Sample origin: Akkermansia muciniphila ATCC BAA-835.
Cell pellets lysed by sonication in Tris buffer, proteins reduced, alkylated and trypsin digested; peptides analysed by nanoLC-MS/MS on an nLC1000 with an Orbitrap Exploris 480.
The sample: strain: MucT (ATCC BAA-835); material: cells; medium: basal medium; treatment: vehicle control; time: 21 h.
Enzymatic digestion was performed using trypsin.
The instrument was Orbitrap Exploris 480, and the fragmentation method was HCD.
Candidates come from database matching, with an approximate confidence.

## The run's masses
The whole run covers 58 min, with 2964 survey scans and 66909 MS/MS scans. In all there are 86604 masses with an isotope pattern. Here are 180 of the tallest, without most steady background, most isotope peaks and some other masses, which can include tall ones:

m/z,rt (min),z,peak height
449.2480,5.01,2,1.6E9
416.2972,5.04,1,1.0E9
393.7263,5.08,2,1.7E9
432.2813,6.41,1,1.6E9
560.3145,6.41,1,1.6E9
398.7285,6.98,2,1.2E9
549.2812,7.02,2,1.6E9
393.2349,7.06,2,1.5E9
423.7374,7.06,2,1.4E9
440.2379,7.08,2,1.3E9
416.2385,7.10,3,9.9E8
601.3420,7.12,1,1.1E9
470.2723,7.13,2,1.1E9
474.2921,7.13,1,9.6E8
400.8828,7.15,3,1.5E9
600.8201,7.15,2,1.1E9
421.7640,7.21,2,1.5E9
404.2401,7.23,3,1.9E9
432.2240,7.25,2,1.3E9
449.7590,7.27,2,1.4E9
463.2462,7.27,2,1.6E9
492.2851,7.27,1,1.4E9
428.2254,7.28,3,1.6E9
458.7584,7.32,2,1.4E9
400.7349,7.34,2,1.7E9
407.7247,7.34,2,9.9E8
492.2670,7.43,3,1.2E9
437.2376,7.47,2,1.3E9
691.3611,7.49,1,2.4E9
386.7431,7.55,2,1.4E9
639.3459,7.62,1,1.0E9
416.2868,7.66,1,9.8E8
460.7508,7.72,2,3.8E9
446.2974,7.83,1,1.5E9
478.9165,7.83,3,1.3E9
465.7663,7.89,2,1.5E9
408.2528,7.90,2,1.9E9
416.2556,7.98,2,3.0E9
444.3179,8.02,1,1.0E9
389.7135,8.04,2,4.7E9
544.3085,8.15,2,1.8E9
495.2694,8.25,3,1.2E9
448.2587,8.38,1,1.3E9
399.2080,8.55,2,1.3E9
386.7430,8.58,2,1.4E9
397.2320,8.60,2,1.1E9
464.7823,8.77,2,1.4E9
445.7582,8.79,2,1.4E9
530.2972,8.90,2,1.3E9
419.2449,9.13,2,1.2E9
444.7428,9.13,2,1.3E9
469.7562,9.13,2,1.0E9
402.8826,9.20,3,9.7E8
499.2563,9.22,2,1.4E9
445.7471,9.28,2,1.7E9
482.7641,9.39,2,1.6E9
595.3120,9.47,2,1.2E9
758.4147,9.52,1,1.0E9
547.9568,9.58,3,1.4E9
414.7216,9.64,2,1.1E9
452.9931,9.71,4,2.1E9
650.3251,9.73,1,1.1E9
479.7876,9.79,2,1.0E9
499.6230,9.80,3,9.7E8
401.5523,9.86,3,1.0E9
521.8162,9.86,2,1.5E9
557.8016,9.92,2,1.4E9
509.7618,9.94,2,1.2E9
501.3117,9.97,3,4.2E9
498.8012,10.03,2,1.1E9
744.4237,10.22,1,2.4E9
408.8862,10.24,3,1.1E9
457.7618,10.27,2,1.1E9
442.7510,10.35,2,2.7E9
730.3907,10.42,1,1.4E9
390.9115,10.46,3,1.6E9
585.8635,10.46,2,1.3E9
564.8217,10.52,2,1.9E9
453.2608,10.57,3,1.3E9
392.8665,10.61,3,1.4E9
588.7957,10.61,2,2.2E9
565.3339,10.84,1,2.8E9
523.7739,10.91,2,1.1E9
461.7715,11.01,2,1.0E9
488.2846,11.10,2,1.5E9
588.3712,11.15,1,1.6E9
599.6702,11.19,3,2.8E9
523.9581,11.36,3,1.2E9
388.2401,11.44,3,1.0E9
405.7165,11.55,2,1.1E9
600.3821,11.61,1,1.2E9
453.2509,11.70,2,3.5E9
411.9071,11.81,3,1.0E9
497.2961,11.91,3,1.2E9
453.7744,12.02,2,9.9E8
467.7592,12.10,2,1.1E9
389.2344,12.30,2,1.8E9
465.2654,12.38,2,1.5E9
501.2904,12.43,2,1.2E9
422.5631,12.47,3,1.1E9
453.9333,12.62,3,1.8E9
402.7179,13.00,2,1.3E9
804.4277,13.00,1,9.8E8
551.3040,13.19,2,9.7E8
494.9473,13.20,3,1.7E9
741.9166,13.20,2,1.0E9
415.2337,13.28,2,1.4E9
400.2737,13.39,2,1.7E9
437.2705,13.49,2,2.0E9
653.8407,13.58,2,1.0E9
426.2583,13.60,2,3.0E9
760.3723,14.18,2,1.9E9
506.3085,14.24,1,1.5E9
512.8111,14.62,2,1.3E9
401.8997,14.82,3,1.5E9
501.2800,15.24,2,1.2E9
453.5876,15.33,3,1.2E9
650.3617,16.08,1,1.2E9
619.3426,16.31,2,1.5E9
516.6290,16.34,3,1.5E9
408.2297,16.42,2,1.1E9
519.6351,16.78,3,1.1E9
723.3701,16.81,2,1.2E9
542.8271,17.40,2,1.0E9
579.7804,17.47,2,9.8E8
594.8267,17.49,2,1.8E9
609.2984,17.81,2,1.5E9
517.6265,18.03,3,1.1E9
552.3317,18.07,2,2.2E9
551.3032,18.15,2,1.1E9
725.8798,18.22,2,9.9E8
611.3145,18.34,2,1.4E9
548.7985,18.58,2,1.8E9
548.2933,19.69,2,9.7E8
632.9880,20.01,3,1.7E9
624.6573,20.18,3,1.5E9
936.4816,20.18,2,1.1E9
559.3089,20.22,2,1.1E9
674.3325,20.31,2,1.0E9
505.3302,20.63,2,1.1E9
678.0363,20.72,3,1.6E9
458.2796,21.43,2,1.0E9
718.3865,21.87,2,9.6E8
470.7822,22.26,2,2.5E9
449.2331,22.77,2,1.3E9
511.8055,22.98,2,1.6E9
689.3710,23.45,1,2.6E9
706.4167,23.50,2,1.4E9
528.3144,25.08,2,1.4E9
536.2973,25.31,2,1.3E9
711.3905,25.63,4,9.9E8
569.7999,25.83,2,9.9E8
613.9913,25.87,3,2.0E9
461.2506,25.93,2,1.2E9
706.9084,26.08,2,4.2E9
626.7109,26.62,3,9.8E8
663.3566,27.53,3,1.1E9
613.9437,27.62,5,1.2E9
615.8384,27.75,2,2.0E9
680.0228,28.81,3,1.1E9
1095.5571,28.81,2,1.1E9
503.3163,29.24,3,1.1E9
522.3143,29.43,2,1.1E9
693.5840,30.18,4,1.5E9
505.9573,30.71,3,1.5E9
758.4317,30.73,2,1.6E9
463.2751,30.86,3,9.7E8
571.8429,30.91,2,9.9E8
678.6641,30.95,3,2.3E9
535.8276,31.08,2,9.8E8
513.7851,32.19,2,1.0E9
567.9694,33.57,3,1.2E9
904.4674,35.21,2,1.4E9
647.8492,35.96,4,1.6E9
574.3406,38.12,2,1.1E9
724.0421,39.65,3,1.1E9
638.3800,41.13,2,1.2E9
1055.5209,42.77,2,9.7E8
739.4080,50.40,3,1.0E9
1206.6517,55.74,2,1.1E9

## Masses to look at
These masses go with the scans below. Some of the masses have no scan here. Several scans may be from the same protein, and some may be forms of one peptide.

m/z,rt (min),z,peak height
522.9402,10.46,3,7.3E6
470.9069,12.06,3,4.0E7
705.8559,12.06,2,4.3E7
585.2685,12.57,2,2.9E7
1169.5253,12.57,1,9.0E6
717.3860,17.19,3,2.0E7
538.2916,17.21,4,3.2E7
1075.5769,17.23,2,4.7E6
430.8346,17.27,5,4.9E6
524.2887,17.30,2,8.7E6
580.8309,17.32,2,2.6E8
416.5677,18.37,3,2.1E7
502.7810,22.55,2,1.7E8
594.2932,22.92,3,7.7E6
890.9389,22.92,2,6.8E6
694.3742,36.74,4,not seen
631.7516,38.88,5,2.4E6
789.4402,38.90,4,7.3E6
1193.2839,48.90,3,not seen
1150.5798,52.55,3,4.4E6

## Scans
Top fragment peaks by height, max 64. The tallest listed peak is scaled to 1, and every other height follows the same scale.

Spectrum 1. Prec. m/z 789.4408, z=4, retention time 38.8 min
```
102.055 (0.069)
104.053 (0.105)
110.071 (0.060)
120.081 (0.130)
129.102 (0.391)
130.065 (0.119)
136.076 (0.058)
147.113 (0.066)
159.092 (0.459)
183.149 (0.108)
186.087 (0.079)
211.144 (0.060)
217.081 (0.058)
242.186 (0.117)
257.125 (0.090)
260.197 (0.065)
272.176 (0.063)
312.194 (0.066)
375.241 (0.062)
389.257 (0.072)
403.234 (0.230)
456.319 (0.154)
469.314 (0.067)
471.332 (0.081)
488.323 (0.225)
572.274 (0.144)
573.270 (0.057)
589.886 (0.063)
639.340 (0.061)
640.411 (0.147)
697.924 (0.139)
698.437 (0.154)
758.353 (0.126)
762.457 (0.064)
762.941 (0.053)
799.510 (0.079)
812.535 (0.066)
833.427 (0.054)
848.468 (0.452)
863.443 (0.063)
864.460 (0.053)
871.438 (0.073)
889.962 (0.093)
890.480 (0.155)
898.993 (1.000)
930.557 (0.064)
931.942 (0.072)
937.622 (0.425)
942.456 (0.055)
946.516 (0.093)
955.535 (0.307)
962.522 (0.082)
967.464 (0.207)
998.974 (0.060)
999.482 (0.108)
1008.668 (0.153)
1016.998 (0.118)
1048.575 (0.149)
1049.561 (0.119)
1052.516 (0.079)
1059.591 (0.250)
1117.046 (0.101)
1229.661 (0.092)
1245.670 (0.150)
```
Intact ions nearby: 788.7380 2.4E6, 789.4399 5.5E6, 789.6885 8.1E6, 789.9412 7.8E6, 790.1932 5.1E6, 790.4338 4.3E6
Leading candidate: LKFVPITMEWLTDGEDTGLAPGKKAPVLK (99%)
Explained peaks: {"imm. E": 102.06, "imm. M": 104.05, "imm. F": 120.08, "y1-H2O": 129.10, "y1": 147.11, "imm. W": 159.09, "internal-PI-CO": 183.15, "internal-PI": 211.14, "internal-TD": 217.08, "b2": 242.19, "y2": 260.20, "internal-PIT": 312.19, "internal-KFV": 375.24, "b3": 389.26, "y4": 456.32, "y9^2": 469.31, "b4": 488.32, "internal-PITME": 572.27, "y12^2": 589.89, "y13^2": 640.41, "y14^2": 697.92, "internal-PITMEW": 758.35, "b7": 799.51, "y17^2": 848.47, "y18-NH3^2": 890.48, "y18^2": 898.99, "b8": 930.56, "y9": 937.62, "y19^2": 955.54, "y10": 1008.67, "y20^2": 1048.58, "b9": 1059.59, "b10": 1245.67}

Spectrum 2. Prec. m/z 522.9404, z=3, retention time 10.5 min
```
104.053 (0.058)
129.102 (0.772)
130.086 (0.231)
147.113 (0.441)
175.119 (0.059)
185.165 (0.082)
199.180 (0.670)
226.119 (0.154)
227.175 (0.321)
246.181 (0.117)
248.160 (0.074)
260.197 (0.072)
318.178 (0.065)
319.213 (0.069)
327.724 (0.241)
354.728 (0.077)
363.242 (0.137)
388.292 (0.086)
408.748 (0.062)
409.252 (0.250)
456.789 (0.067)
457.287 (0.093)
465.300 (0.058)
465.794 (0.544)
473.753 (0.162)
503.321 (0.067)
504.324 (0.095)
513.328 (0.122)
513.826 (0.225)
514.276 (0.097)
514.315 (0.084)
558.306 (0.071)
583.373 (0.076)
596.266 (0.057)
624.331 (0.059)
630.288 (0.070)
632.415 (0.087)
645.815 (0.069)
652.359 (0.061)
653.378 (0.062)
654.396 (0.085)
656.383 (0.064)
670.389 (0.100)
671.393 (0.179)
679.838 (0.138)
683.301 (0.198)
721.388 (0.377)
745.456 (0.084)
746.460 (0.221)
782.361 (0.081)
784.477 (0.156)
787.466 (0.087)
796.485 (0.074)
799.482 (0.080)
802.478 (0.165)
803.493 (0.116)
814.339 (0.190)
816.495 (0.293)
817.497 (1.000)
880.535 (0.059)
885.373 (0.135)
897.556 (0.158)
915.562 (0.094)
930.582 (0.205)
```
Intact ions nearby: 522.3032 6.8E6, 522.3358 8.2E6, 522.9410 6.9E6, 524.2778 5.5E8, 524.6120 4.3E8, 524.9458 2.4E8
Leading candidate: RIKGQVAMSYDNGK (90%)
Explained peaks: {"imm. M": 104.05, "y1-H2O": 129.10, "y1-NH3": 130.09, "y1": 147.11, "y3": 318.18, "b5": 583.37, "y5": 596.27, "y6": 683.30, "y7": 814.34, "y8": 885.37}

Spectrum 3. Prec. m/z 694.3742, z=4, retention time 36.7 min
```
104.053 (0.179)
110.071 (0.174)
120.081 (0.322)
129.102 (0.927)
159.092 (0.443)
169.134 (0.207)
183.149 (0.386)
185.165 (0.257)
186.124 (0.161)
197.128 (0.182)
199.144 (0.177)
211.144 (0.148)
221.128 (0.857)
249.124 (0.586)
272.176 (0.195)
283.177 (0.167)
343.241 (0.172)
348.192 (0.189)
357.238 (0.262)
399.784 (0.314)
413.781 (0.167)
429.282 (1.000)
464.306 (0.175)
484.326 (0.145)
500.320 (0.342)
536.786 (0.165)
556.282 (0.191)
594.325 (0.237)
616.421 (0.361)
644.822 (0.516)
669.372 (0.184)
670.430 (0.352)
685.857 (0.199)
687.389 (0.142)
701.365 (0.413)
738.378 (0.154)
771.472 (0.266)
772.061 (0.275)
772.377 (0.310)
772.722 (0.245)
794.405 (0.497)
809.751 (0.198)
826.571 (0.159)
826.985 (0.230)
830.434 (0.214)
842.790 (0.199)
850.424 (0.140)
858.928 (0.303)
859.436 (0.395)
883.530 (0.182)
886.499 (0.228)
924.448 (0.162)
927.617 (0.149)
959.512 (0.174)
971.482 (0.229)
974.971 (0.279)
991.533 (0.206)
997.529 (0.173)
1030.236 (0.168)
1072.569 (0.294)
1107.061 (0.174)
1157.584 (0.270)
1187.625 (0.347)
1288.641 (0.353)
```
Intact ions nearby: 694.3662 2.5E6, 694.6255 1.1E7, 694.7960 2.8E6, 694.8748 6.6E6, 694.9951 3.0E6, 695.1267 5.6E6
Leading candidate: KLKFVPITMEWLTDGEDTGLAPGKK (99%)
Explained peaks: {"imm. M": 104.05, "imm. F": 120.08, "y1-H2O": 129.10, "imm. W": 159.09, "internal-VP-CO": 169.13, "internal-PI-CO": 183.15, "internal-GK": 186.12, "internal-VP": 197.13, "internal-PI": 211.14, "internal-PGK": 283.18, "b6^2": 357.24, "b7^2": 413.78, "y4": 429.28, "b8^2": 464.31, "y5": 500.32, "y11^2": 536.79, "b5": 616.42, "y13^2": 644.82, "y7": 670.43, "b11^2": 687.39, "y14^2": 701.37, "y8": 771.47, "y15^2": 794.41, "y16-NH3^2": 850.42, "y16^2": 858.93, "y16^2 iso1": 859.44, "y9": 886.50, "y17^2": 924.45, "b8": 927.62, "y18^2": 974.97, "y10-H2O": 997.53, "y11": 1072.57, "y13": 1288.64}

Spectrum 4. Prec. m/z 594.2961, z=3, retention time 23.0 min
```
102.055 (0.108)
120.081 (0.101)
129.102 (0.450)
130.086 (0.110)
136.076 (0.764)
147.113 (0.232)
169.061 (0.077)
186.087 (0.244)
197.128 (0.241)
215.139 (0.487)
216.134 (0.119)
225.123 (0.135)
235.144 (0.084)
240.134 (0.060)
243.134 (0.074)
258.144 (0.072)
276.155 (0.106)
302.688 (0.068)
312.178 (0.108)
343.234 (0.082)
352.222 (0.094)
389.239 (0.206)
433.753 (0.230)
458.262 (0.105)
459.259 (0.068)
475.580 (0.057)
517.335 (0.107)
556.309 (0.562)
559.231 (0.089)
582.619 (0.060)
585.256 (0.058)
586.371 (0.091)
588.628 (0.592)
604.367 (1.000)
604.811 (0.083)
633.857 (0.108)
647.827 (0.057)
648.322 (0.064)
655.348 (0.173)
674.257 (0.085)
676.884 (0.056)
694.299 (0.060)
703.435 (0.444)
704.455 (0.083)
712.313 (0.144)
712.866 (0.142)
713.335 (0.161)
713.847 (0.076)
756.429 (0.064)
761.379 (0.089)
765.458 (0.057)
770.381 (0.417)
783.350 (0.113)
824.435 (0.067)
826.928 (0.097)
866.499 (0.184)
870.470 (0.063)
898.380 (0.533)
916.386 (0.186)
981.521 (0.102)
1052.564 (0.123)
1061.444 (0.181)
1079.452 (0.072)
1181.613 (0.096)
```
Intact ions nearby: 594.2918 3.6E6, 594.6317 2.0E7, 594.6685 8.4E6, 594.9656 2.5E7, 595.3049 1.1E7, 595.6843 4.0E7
Leading candidate: GQVAMSYDNGKTWPVK (90%)
Explained peaks: {"y1-H2O": 129.10, "y1-NH3": 130.09, "imm. Y": 136.08, "y1": 147.11, "b2-NH3": 169.06, "b2": 186.09, "y3": 343.23, "prec-NH3^3": 588.63, "y11^2": 647.83}
Probable co-eluting peptide: IQKNPALFNSLPPSQK [z=3] - y4 459.26, y5 556.31, y7 756.43, b7 765.46, y8 870.47

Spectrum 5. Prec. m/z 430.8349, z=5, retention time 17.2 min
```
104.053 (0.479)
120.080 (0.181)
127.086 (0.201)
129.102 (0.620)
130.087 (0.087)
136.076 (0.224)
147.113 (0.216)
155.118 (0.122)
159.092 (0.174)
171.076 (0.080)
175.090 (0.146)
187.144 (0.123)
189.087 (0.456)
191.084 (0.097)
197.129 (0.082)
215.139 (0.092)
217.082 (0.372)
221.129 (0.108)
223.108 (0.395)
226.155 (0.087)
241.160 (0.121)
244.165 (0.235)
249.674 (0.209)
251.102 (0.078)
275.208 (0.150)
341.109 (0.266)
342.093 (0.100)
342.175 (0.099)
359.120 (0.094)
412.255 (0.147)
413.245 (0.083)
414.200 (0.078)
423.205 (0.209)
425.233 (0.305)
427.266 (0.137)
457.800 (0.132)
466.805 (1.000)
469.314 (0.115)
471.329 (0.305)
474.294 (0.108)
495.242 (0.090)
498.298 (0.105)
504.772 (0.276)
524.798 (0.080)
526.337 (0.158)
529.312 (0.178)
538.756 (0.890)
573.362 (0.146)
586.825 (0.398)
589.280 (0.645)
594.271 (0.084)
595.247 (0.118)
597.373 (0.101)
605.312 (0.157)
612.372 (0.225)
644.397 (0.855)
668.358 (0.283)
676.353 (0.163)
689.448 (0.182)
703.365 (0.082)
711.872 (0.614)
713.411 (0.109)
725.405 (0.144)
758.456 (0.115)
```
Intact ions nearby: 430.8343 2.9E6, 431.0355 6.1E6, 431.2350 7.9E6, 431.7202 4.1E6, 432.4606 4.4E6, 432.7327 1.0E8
Leading candidate: IKGQVAMSYDNGKTWPVKK (99%)
Explained peaks: {"imm. M": 104.05, "y1-H2O": 129.10, "y1-NH3": 130.09, "imm. Y": 136.08, "y1": 147.11, "imm. W": 159.09, "y2": 275.21, "b4": 427.27, "y4": 471.33, "b5": 526.34, "y9^2": 529.31, "b10-NH3^2": 538.76, "y10^2": 586.83, "b6": 597.37, "y11^2": 668.36, "y12-NH3^2": 703.37, "y12^2": 711.87, "y6": 758.46}

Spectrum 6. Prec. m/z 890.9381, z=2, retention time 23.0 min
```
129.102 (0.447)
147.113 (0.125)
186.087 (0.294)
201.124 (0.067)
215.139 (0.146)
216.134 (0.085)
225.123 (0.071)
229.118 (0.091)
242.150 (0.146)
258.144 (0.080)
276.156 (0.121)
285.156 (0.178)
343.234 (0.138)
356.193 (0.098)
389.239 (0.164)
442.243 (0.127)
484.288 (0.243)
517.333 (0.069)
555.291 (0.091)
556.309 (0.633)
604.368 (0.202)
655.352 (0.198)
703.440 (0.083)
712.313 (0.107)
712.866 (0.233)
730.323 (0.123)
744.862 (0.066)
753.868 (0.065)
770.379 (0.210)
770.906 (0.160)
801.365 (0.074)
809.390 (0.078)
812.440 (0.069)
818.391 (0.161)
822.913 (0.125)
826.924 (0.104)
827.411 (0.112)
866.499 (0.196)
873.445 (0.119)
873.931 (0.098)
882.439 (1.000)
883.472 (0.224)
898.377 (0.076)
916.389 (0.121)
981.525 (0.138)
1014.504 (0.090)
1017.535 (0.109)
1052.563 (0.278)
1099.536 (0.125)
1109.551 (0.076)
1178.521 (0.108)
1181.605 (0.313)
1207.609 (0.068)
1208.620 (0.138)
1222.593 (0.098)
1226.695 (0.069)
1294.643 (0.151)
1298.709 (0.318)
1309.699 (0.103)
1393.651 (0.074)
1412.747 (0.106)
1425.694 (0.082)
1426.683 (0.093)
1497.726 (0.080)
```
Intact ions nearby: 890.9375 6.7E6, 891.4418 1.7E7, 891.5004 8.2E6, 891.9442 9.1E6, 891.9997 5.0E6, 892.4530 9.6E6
Same neutral mass as scan 4, at another charge and at about the same time. Recurring here: that scan's b2, y1 and y3.
Leading candidate: GQVAMSYDNGKTWPVK (90%)
Explained peaks: {"y1-H2O": 129.10, "y1": 147.11, "b2": 186.09, "b3": 285.16, "y3": 343.23, "b4": 356.19, "y10": 1207.61, "y11": 1294.64, "y12": 1425.69}
Probable co-eluting peptide: IQKNPALFNSLPPSQK [z=2] - b2 242.15, b4 484.29, y5 556.31, y9 1017.54, b11 1226.70, y12 1298.71, y13 1412.75

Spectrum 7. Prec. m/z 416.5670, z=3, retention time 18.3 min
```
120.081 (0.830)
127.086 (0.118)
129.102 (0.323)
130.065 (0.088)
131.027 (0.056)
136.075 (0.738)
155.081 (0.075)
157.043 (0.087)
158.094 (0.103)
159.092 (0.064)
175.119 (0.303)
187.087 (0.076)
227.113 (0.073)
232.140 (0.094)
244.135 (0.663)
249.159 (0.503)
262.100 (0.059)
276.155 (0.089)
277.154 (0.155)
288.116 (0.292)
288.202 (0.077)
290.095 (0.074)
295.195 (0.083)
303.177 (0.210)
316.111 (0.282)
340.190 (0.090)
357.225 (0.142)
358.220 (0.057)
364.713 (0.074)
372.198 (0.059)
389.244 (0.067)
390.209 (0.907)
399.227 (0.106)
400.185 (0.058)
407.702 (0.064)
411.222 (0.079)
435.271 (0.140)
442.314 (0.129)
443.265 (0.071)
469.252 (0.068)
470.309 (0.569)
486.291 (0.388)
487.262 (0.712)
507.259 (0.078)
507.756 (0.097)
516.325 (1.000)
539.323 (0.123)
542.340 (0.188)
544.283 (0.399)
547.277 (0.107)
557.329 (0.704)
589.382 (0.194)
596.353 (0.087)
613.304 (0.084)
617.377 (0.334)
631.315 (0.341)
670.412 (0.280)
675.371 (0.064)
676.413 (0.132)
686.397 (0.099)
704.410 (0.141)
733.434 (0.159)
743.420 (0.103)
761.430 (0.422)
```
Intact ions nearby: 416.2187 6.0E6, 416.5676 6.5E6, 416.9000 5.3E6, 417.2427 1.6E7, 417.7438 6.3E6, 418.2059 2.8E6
Leading candidate: SRILFSGPSAGR (50%) or SRLLFSGPSAGR (50%)
These differ only by I and L, which have the same mass.
Explained peaks (top candidate): {"imm. F": 120.08, "internal-GP-CO": 127.09, "internal-GP": 155.08, "y1-NH3": 158.09, "y1": 175.12, "b2-NH3": 227.11, "y2": 232.14, "y5^2": 244.14, "y3": 303.18, "b3": 357.23, "y4-H2O": 372.20, "y4": 390.21, "a4": 442.31, "y5-H2O": 469.25, "b4": 470.31, "y5": 487.26, "y6": 544.28, "a5": 589.38, "y7-H2O": 613.30, "b5": 617.38, "y7": 631.32, "a6": 676.41, "b6-H2O": 686.40, "b6": 704.41, "a7": 733.43, "b7-H2O": 743.42, "b7": 761.43}

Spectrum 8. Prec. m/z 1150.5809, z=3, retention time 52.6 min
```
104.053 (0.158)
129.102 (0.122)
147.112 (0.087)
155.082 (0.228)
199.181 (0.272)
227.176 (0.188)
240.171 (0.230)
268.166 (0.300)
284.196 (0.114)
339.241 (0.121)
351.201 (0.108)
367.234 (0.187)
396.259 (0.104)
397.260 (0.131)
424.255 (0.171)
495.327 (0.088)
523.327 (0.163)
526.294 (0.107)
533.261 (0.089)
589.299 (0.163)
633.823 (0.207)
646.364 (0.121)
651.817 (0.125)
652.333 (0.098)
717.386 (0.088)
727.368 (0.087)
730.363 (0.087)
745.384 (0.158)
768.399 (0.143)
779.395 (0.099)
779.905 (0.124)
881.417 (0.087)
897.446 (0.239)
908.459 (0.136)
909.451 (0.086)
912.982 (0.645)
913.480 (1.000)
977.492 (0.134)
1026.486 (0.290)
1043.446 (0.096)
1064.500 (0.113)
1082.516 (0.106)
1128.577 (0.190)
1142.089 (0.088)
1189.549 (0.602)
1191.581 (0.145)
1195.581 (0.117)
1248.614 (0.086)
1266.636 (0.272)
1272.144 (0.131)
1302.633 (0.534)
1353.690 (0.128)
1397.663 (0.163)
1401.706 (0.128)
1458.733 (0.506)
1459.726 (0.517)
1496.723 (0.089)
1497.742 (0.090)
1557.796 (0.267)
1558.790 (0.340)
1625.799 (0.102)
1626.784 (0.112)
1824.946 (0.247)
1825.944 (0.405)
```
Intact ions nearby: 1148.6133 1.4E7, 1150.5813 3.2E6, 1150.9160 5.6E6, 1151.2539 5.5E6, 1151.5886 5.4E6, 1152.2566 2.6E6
Leading candidate: LLGEGGFAYSSLAMVEPGIVGVLYEENQEHIK (99%)
Explained peaks: {"imm. M": 104.05, "y1-H2O": 129.10, "y1": 147.11, "internal-PG": 155.08, "a2": 199.18, "b2": 227.18, "internal-PGI": 268.17, "b3": 284.20, "internal-PGIV": 367.23, "y3": 397.26, "internal-PGIVG": 424.26, "internal-PGIVGV": 523.33, "y4": 526.29, "y10^2": 651.82, "b8-H2O": 727.37, "b8": 745.38, "y6": 768.40, "y13^2": 779.40, "y7": 897.45, "b9": 908.46, "y16^2": 912.98, "y16^2 iso1": 913.48, "y17^2": 977.49, "y8": 1026.49, "b11-H2O": 1064.50, "b11": 1082.52, "y9": 1189.55, "b12": 1195.58, "b13-H2O": 1248.61, "b13": 1266.64, "y10": 1302.63, "b14": 1397.66, "y11": 1401.71, "y12": 1458.73, "y12 iso1": 1459.73, "b15": 1496.72, "y13": 1557.80, "y13 iso1": 1558.79, "b16": 1625.80, "y16": 1824.95, "y16 iso1": 1825.94}

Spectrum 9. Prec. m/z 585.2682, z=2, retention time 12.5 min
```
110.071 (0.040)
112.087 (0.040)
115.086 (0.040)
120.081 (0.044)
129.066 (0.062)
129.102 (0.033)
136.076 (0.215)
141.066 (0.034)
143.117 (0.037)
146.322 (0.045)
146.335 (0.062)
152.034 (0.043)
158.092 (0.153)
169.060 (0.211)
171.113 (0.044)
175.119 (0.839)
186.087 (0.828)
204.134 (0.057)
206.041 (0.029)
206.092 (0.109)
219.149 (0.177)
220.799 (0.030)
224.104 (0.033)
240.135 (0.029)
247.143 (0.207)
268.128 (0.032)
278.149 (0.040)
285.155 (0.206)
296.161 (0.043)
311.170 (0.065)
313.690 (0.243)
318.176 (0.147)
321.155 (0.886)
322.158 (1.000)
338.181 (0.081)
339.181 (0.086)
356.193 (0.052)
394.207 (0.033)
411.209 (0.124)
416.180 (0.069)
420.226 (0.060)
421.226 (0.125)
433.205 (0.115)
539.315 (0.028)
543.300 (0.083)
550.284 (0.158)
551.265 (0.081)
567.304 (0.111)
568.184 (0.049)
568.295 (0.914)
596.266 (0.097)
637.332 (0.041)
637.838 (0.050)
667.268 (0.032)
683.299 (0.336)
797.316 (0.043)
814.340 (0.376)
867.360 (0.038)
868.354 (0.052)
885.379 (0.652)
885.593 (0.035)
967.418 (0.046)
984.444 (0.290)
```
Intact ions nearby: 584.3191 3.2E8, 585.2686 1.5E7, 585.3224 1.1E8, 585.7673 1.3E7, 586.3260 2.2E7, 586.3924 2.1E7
Compared with scan 2, this peptide measures about 397.28 Da lighter. The peaks in common include that scan's y3, y5, y6, y7 and y8.
Leading candidate: GQVAMSYDNGK (99%)
Explained peaks: {"y1-H2O": 129.10, "imm. Y": 136.08, "a2": 158.09, "b2-NH3": 169.06, "b2": 186.09, "y2": 204.13, "b3-NH3": 268.13, "b3": 285.16, "y3": 318.18, "b4-H2O": 338.18, "b4": 356.19, "y4-NH3": 416.18, "y4": 433.21, "y5": 596.27, "y6": 683.30, "y7-NH3": 797.32, "y7": 814.34, "y8-H2O": 867.36, "y8-NH3": 868.35, "y8": 885.38, "y9-NH3": 967.42, "y9": 984.44}

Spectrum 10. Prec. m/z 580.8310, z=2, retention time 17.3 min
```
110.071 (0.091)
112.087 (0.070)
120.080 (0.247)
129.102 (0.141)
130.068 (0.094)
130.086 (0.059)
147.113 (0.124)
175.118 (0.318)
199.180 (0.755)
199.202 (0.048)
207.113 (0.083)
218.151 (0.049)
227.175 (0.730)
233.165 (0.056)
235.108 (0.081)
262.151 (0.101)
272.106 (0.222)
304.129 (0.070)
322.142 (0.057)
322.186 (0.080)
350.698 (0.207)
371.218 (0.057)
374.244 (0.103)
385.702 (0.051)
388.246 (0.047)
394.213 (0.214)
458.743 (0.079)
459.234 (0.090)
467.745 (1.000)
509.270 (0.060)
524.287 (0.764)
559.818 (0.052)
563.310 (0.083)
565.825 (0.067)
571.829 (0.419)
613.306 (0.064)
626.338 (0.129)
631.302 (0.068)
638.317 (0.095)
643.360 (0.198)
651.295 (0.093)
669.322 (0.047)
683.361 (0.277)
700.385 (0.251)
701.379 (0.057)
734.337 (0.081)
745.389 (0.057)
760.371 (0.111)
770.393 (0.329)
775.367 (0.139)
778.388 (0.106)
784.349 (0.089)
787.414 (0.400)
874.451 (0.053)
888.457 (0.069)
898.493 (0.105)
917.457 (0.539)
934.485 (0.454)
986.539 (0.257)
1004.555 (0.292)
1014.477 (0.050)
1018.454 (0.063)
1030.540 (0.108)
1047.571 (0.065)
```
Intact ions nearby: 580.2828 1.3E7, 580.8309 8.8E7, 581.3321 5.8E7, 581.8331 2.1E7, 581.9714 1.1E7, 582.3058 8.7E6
Leading candidate: ILFSGPSAGRR (50%) or LLFSGPSAGRR (50%)
These differ only by I and L, which have the same mass.
Explained peaks (top candidate): {"imm. R-NH3": 112.09, "imm. F": 120.08, "y1": 175.12, "a2": 199.18, "internal-FS-CO": 207.11, "b2": 227.18, "internal-FS": 235.11, "y6^2": 322.19, "y7^2": 350.70, "y3-NH3": 371.22, "b3": 374.24, "y8-NH3^2": 385.70, "y3": 388.25, "y8^2": 394.21, "y9-H2O^2": 458.74, "y9-NH3^2": 459.23, "y9^2": 467.75, "y10^2": 524.29, "prec-H2O^2": 571.83, "y6-NH3": 626.34, "y6": 643.36, "y7-NH3": 683.36, "y7": 700.39, "y8-NH3": 770.39, "y8": 787.41, "y9-NH3": 917.46, "y9": 934.49, "b10": 986.54, "y10-NH3": 1030.54, "y10": 1047.57}

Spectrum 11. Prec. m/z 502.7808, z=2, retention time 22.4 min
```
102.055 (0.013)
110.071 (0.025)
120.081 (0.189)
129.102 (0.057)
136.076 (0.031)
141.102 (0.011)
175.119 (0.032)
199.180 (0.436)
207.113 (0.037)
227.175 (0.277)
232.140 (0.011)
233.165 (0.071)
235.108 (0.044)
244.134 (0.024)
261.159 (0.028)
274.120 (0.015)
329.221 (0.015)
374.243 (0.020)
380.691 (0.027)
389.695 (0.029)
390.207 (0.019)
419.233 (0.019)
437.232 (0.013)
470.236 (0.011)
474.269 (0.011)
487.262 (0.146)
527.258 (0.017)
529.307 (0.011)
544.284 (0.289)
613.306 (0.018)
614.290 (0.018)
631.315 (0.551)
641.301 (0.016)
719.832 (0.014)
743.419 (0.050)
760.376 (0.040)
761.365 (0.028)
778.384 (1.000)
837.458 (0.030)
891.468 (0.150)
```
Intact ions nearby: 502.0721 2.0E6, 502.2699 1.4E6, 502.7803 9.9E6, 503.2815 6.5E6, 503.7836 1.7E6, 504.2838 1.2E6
Leading candidate: ILFSGPSAGR (50%) or LLFSGPSAGR (50%)
These differ only by I and L, which have the same mass.
Explained peaks (top candidate): {"imm. F": 120.08, "y1": 175.12, "a2": 199.18, "internal-FS-CO": 207.11, "b2": 227.18, "y2": 232.14, "internal-LF-CO": 233.17, "internal-FS": 235.11, "y5^2": 244.13, "internal-LF": 261.16, "b3": 374.24, "y8-H2O^2": 380.69, "y8^2": 389.70, "y4": 390.21, "y9-H2O^2": 437.23, "y5-NH3": 470.24, "y5": 487.26, "y6-NH3": 527.26, "y6": 544.28, "y7-H2O": 613.31, "y7-NH3": 614.29, "y7": 631.32, "y8-H2O": 760.38, "y8-NH3": 761.37, "y8": 778.38, "y9": 891.47}

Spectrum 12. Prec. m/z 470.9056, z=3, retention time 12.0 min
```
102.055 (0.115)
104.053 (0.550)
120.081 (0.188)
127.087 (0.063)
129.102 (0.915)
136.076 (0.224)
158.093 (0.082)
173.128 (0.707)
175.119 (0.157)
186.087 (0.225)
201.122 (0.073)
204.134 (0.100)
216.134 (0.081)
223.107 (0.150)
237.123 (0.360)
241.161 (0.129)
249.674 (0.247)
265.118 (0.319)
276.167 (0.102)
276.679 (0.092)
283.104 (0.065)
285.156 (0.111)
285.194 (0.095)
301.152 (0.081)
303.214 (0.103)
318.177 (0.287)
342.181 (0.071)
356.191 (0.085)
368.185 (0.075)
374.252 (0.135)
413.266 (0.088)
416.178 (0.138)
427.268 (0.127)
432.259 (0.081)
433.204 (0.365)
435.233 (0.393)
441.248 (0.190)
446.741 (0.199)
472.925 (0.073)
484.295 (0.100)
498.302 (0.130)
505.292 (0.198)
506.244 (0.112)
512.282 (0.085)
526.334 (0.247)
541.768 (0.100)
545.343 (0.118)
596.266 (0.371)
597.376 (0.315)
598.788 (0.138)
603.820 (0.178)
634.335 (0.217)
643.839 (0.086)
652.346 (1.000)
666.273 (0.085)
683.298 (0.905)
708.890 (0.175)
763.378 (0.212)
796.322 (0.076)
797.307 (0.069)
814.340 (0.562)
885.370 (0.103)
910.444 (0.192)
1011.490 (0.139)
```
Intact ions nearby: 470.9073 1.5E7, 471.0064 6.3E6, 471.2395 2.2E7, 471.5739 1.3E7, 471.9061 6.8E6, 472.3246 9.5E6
Compared with scan 2, the neutral mass is about 156.10 Da lighter. The peaks in common include scan 2's y3, y5, y6, y7 and y8. Moved by the same mass: that scan's b5 to 427.27 (b4 here).
Leading candidate: IKGQVAMSYDNGK (99%)
Explained peaks: {"imm. M": 104.05, "y1-H2O": 129.10, "imm. Y": 136.08, "y2": 204.13, "internal-GQV": 285.16, "y3-NH3": 301.15, "y3": 318.18, "internal-GQVA": 356.19, "y4-NH3": 416.18, "b4": 427.27, "y4": 433.20, "b5": 526.33, "y5": 596.27, "b6": 597.38, "y6-NH3": 666.27, "y6": 683.30, "y7-H2O": 796.32, "y7-NH3": 797.31, "y7": 814.34, "y8": 885.37}

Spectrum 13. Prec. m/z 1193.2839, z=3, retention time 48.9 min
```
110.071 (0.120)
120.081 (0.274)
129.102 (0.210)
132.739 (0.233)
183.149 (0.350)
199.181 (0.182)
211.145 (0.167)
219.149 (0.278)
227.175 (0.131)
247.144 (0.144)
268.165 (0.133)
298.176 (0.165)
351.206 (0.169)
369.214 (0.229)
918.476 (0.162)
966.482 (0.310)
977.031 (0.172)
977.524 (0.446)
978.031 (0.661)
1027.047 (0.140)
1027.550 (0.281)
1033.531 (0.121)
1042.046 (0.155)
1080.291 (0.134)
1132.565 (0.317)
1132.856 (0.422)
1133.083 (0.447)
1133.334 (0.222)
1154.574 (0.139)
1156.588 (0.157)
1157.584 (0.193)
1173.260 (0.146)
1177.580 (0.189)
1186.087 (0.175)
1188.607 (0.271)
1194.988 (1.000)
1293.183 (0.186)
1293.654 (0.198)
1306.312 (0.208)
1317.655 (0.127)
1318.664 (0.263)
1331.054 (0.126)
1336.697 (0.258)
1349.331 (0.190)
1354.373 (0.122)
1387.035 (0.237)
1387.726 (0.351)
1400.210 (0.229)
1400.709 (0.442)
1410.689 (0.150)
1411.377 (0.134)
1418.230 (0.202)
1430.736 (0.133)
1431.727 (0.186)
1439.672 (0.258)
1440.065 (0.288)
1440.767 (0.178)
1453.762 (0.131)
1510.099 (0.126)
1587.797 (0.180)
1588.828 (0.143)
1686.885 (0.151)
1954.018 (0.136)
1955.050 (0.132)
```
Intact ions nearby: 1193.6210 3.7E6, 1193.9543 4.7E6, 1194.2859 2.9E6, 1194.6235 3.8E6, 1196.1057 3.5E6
Against scan 8, the neutral mass is about 128.11 Da heavier. Shared peaks include scan 8's b2. Shifted by that mass, divided by the ion's charge: that scan's y8 to 1154.57 (y9 here), y9 to 1317.66 (y10 here), y10 to 1430.74 (y11 here), y16^2 to 977.03 (y17^2 here).
Leading candidate: LLGEGGFAYSSLAMVEPGIVGVLYEENQEHIKK (60%)
Explained peaks: {"imm. H": 110.07, "imm. F": 120.08, "y1-H2O": 129.10, "a2": 199.18, "b2": 227.18, "y17^2": 977.03, "y9": 1154.57, "y20^2": 1156.59, "b12-H2O": 1177.58, "y10": 1317.66, "y11": 1430.74, "y11 iso1": 1431.73}

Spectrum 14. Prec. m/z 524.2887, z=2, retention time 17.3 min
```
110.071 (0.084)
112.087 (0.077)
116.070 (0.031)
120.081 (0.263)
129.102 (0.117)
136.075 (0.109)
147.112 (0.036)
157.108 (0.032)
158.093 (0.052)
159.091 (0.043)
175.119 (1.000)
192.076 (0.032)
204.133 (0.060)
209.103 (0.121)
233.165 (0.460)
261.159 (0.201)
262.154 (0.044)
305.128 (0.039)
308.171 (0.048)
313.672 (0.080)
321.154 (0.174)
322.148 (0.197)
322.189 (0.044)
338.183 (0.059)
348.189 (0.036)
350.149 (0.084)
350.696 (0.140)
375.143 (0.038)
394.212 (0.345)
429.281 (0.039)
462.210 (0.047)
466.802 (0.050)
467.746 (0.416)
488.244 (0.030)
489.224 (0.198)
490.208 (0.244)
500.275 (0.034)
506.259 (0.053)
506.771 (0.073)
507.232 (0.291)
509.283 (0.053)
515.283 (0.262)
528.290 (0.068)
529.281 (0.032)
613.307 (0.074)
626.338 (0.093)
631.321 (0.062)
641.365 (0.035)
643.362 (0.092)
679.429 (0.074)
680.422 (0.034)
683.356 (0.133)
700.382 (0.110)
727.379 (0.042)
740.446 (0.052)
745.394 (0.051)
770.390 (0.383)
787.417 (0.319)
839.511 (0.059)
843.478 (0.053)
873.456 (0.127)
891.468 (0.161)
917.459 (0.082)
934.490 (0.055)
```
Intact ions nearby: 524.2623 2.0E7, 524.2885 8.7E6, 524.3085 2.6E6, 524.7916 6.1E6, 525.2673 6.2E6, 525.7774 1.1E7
Leading candidate: LFSGPSAGRR (99%)
Explained peaks: {"imm. R-NH3": 112.09, "imm. F": 120.08, "y1-H2O": 157.11, "y1-NH3": 158.09, "y1": 175.12, "a2": 233.17, "b2": 261.16, "y6-NH3^2": 313.67, "b3": 348.19, "y7^2": 350.70, "y8^2": 394.21, "y9^2": 467.75, "prec-H2O^2": 515.28, "y5-NH3": 529.28, "y6-NH3": 626.34, "y6": 643.36, "y7-NH3": 683.36, "y7": 700.38, "y8-NH3": 770.39, "y8": 787.42, "b9": 873.46, "y9-NH3": 917.46, "y9": 934.49}

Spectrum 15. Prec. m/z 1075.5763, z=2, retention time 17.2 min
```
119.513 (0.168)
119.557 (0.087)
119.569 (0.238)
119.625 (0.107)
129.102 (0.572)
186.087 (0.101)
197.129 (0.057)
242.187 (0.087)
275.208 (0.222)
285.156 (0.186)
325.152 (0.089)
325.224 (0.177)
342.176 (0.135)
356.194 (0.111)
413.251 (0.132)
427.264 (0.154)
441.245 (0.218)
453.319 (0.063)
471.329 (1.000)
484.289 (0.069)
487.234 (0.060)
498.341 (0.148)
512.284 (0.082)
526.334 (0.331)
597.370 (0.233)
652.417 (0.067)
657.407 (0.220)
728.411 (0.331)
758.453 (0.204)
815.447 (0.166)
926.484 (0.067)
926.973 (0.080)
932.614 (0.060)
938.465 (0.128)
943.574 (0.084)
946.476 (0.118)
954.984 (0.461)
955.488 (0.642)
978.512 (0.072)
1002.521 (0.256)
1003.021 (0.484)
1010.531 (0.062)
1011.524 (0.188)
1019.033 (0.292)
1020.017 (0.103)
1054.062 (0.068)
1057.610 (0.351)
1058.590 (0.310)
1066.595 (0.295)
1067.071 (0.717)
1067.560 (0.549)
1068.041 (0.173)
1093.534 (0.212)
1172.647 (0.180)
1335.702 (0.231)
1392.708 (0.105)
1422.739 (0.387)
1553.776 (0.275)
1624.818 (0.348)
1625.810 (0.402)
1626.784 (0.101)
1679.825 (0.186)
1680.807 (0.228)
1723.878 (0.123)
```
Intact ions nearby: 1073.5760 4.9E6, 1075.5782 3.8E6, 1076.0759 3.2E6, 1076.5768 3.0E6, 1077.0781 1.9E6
Same neutral mass as scan 5, in a different charge state and at about the same time. Recurring here: scan 5's b4, b5, b6, y2, y4 and y6.
Leading candidate: IKGQVAMSYDNGKTWPVKK (99%)
Explained peaks: {"y1-H2O": 129.10, "internal-GQ": 186.09, "internal-PV": 197.13, "b2": 242.19, "y2": 275.21, "internal-GQV": 285.16, "internal-PVK": 325.22, "internal-GQVA": 356.19, "internal-KGQV": 413.25, "b4": 427.26, "y4-H2O": 453.32, "y4": 471.33, "a5": 498.34, "b5": 526.33, "b6": 597.37, "y5": 657.41, "b7": 728.41, "y6": 758.45, "b8": 815.45, "y16^2": 926.48, "b17^2": 938.47, "y8": 943.57, "y17-NH3^2": 946.48, "y17^2": 954.98, "y17^2 iso1": 955.49, "b9": 978.51, "b18^2": 1002.52, "b18^2 iso1": 1003.02, "y18-NH3^2": 1010.53, "y18^2": 1019.03, "y9": 1057.61, "prec-NH3^2": 1067.07, "b10": 1093.53, "y10": 1172.65, "y11": 1335.70, "b13": 1392.71, "y12": 1422.74, "y13": 1553.78, "y14": 1624.82, "y14 iso1": 1625.81, "b15": 1679.83, "y15": 1723.88}

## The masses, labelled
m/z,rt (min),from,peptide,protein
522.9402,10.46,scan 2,RIKGQVAMSYDNGK,exo-alpha-sialidase (B2UPI5)
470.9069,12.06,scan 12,IKGQVAMSYDNGK,exo-alpha-sialidase (B2UPI5)
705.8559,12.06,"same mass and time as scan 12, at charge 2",IKGQVAMSYDNGK,exo-alpha-sialidase (B2UPI5)
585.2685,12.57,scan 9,GQVAMSYDNGK,exo-alpha-sialidase (B2UPI5)
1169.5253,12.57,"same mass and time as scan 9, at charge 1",GQVAMSYDNGK,exo-alpha-sialidase (B2UPI5)
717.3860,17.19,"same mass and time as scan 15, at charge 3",IKGQVAMSYDNGKTWPVKK,exo-alpha-sialidase (B2UPI5)
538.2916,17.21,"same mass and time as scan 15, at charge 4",IKGQVAMSYDNGKTWPVKK,exo-alpha-sialidase (B2UPI5)
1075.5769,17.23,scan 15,IKGQVAMSYDNGKTWPVKK,exo-alpha-sialidase (B2UPI5)
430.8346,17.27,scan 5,IKGQVAMSYDNGKTWPVKK,exo-alpha-sialidase (B2UPI5)
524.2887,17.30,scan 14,LFSGPSAGRR,exo-alpha-sialidase (B2UPI5)
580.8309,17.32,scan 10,ILFSGPSAGRR (I or L uncertain),exo-alpha-sialidase (B2UPI5)
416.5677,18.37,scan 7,SRILFSGPSAGR (I or L uncertain),exo-alpha-sialidase (B2UPI5)
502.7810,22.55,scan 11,ILFSGPSAGR (I or L uncertain),exo-alpha-sialidase (B2UPI5)
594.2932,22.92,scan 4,GQVAMSYDNGKTWPVK,exo-alpha-sialidase (B2UPI5)
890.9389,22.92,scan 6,GQVAMSYDNGKTWPVK,exo-alpha-sialidase (B2UPI5)
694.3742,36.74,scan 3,KLKFVPITMEWLTDGEDTGLAPGKK,exo-alpha-sialidase (B2UPI5)
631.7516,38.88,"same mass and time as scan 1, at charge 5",LKFVPITMEWLTDGEDTGLAPGKKAPVLK,exo-alpha-sialidase (B2UPI5)
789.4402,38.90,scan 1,LKFVPITMEWLTDGEDTGLAPGKKAPVLK,exo-alpha-sialidase (B2UPI5)
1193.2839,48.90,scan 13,LLGEGGFAYSSLAMVEPGIVGVLYEENQEHIKK (uncertain),"exo-alpha-sialidase (B2UPI5), if the peptide is right"
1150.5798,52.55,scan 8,LLGEGGFAYSSLAMVEPGIVGVLYEENQEHIK,exo-alpha-sialidase (B2UPI5)

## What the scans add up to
- Scans 1, 2, 3, 4, 5, 6, 7, 8, 9, 10, 11, 12, 14 and 15: 12 peptides of exo-alpha-sialidase (Amuc_0625, B2UPI5). These scans cover residues 326-419 of its 419 residues. Scan 13 may belong here too.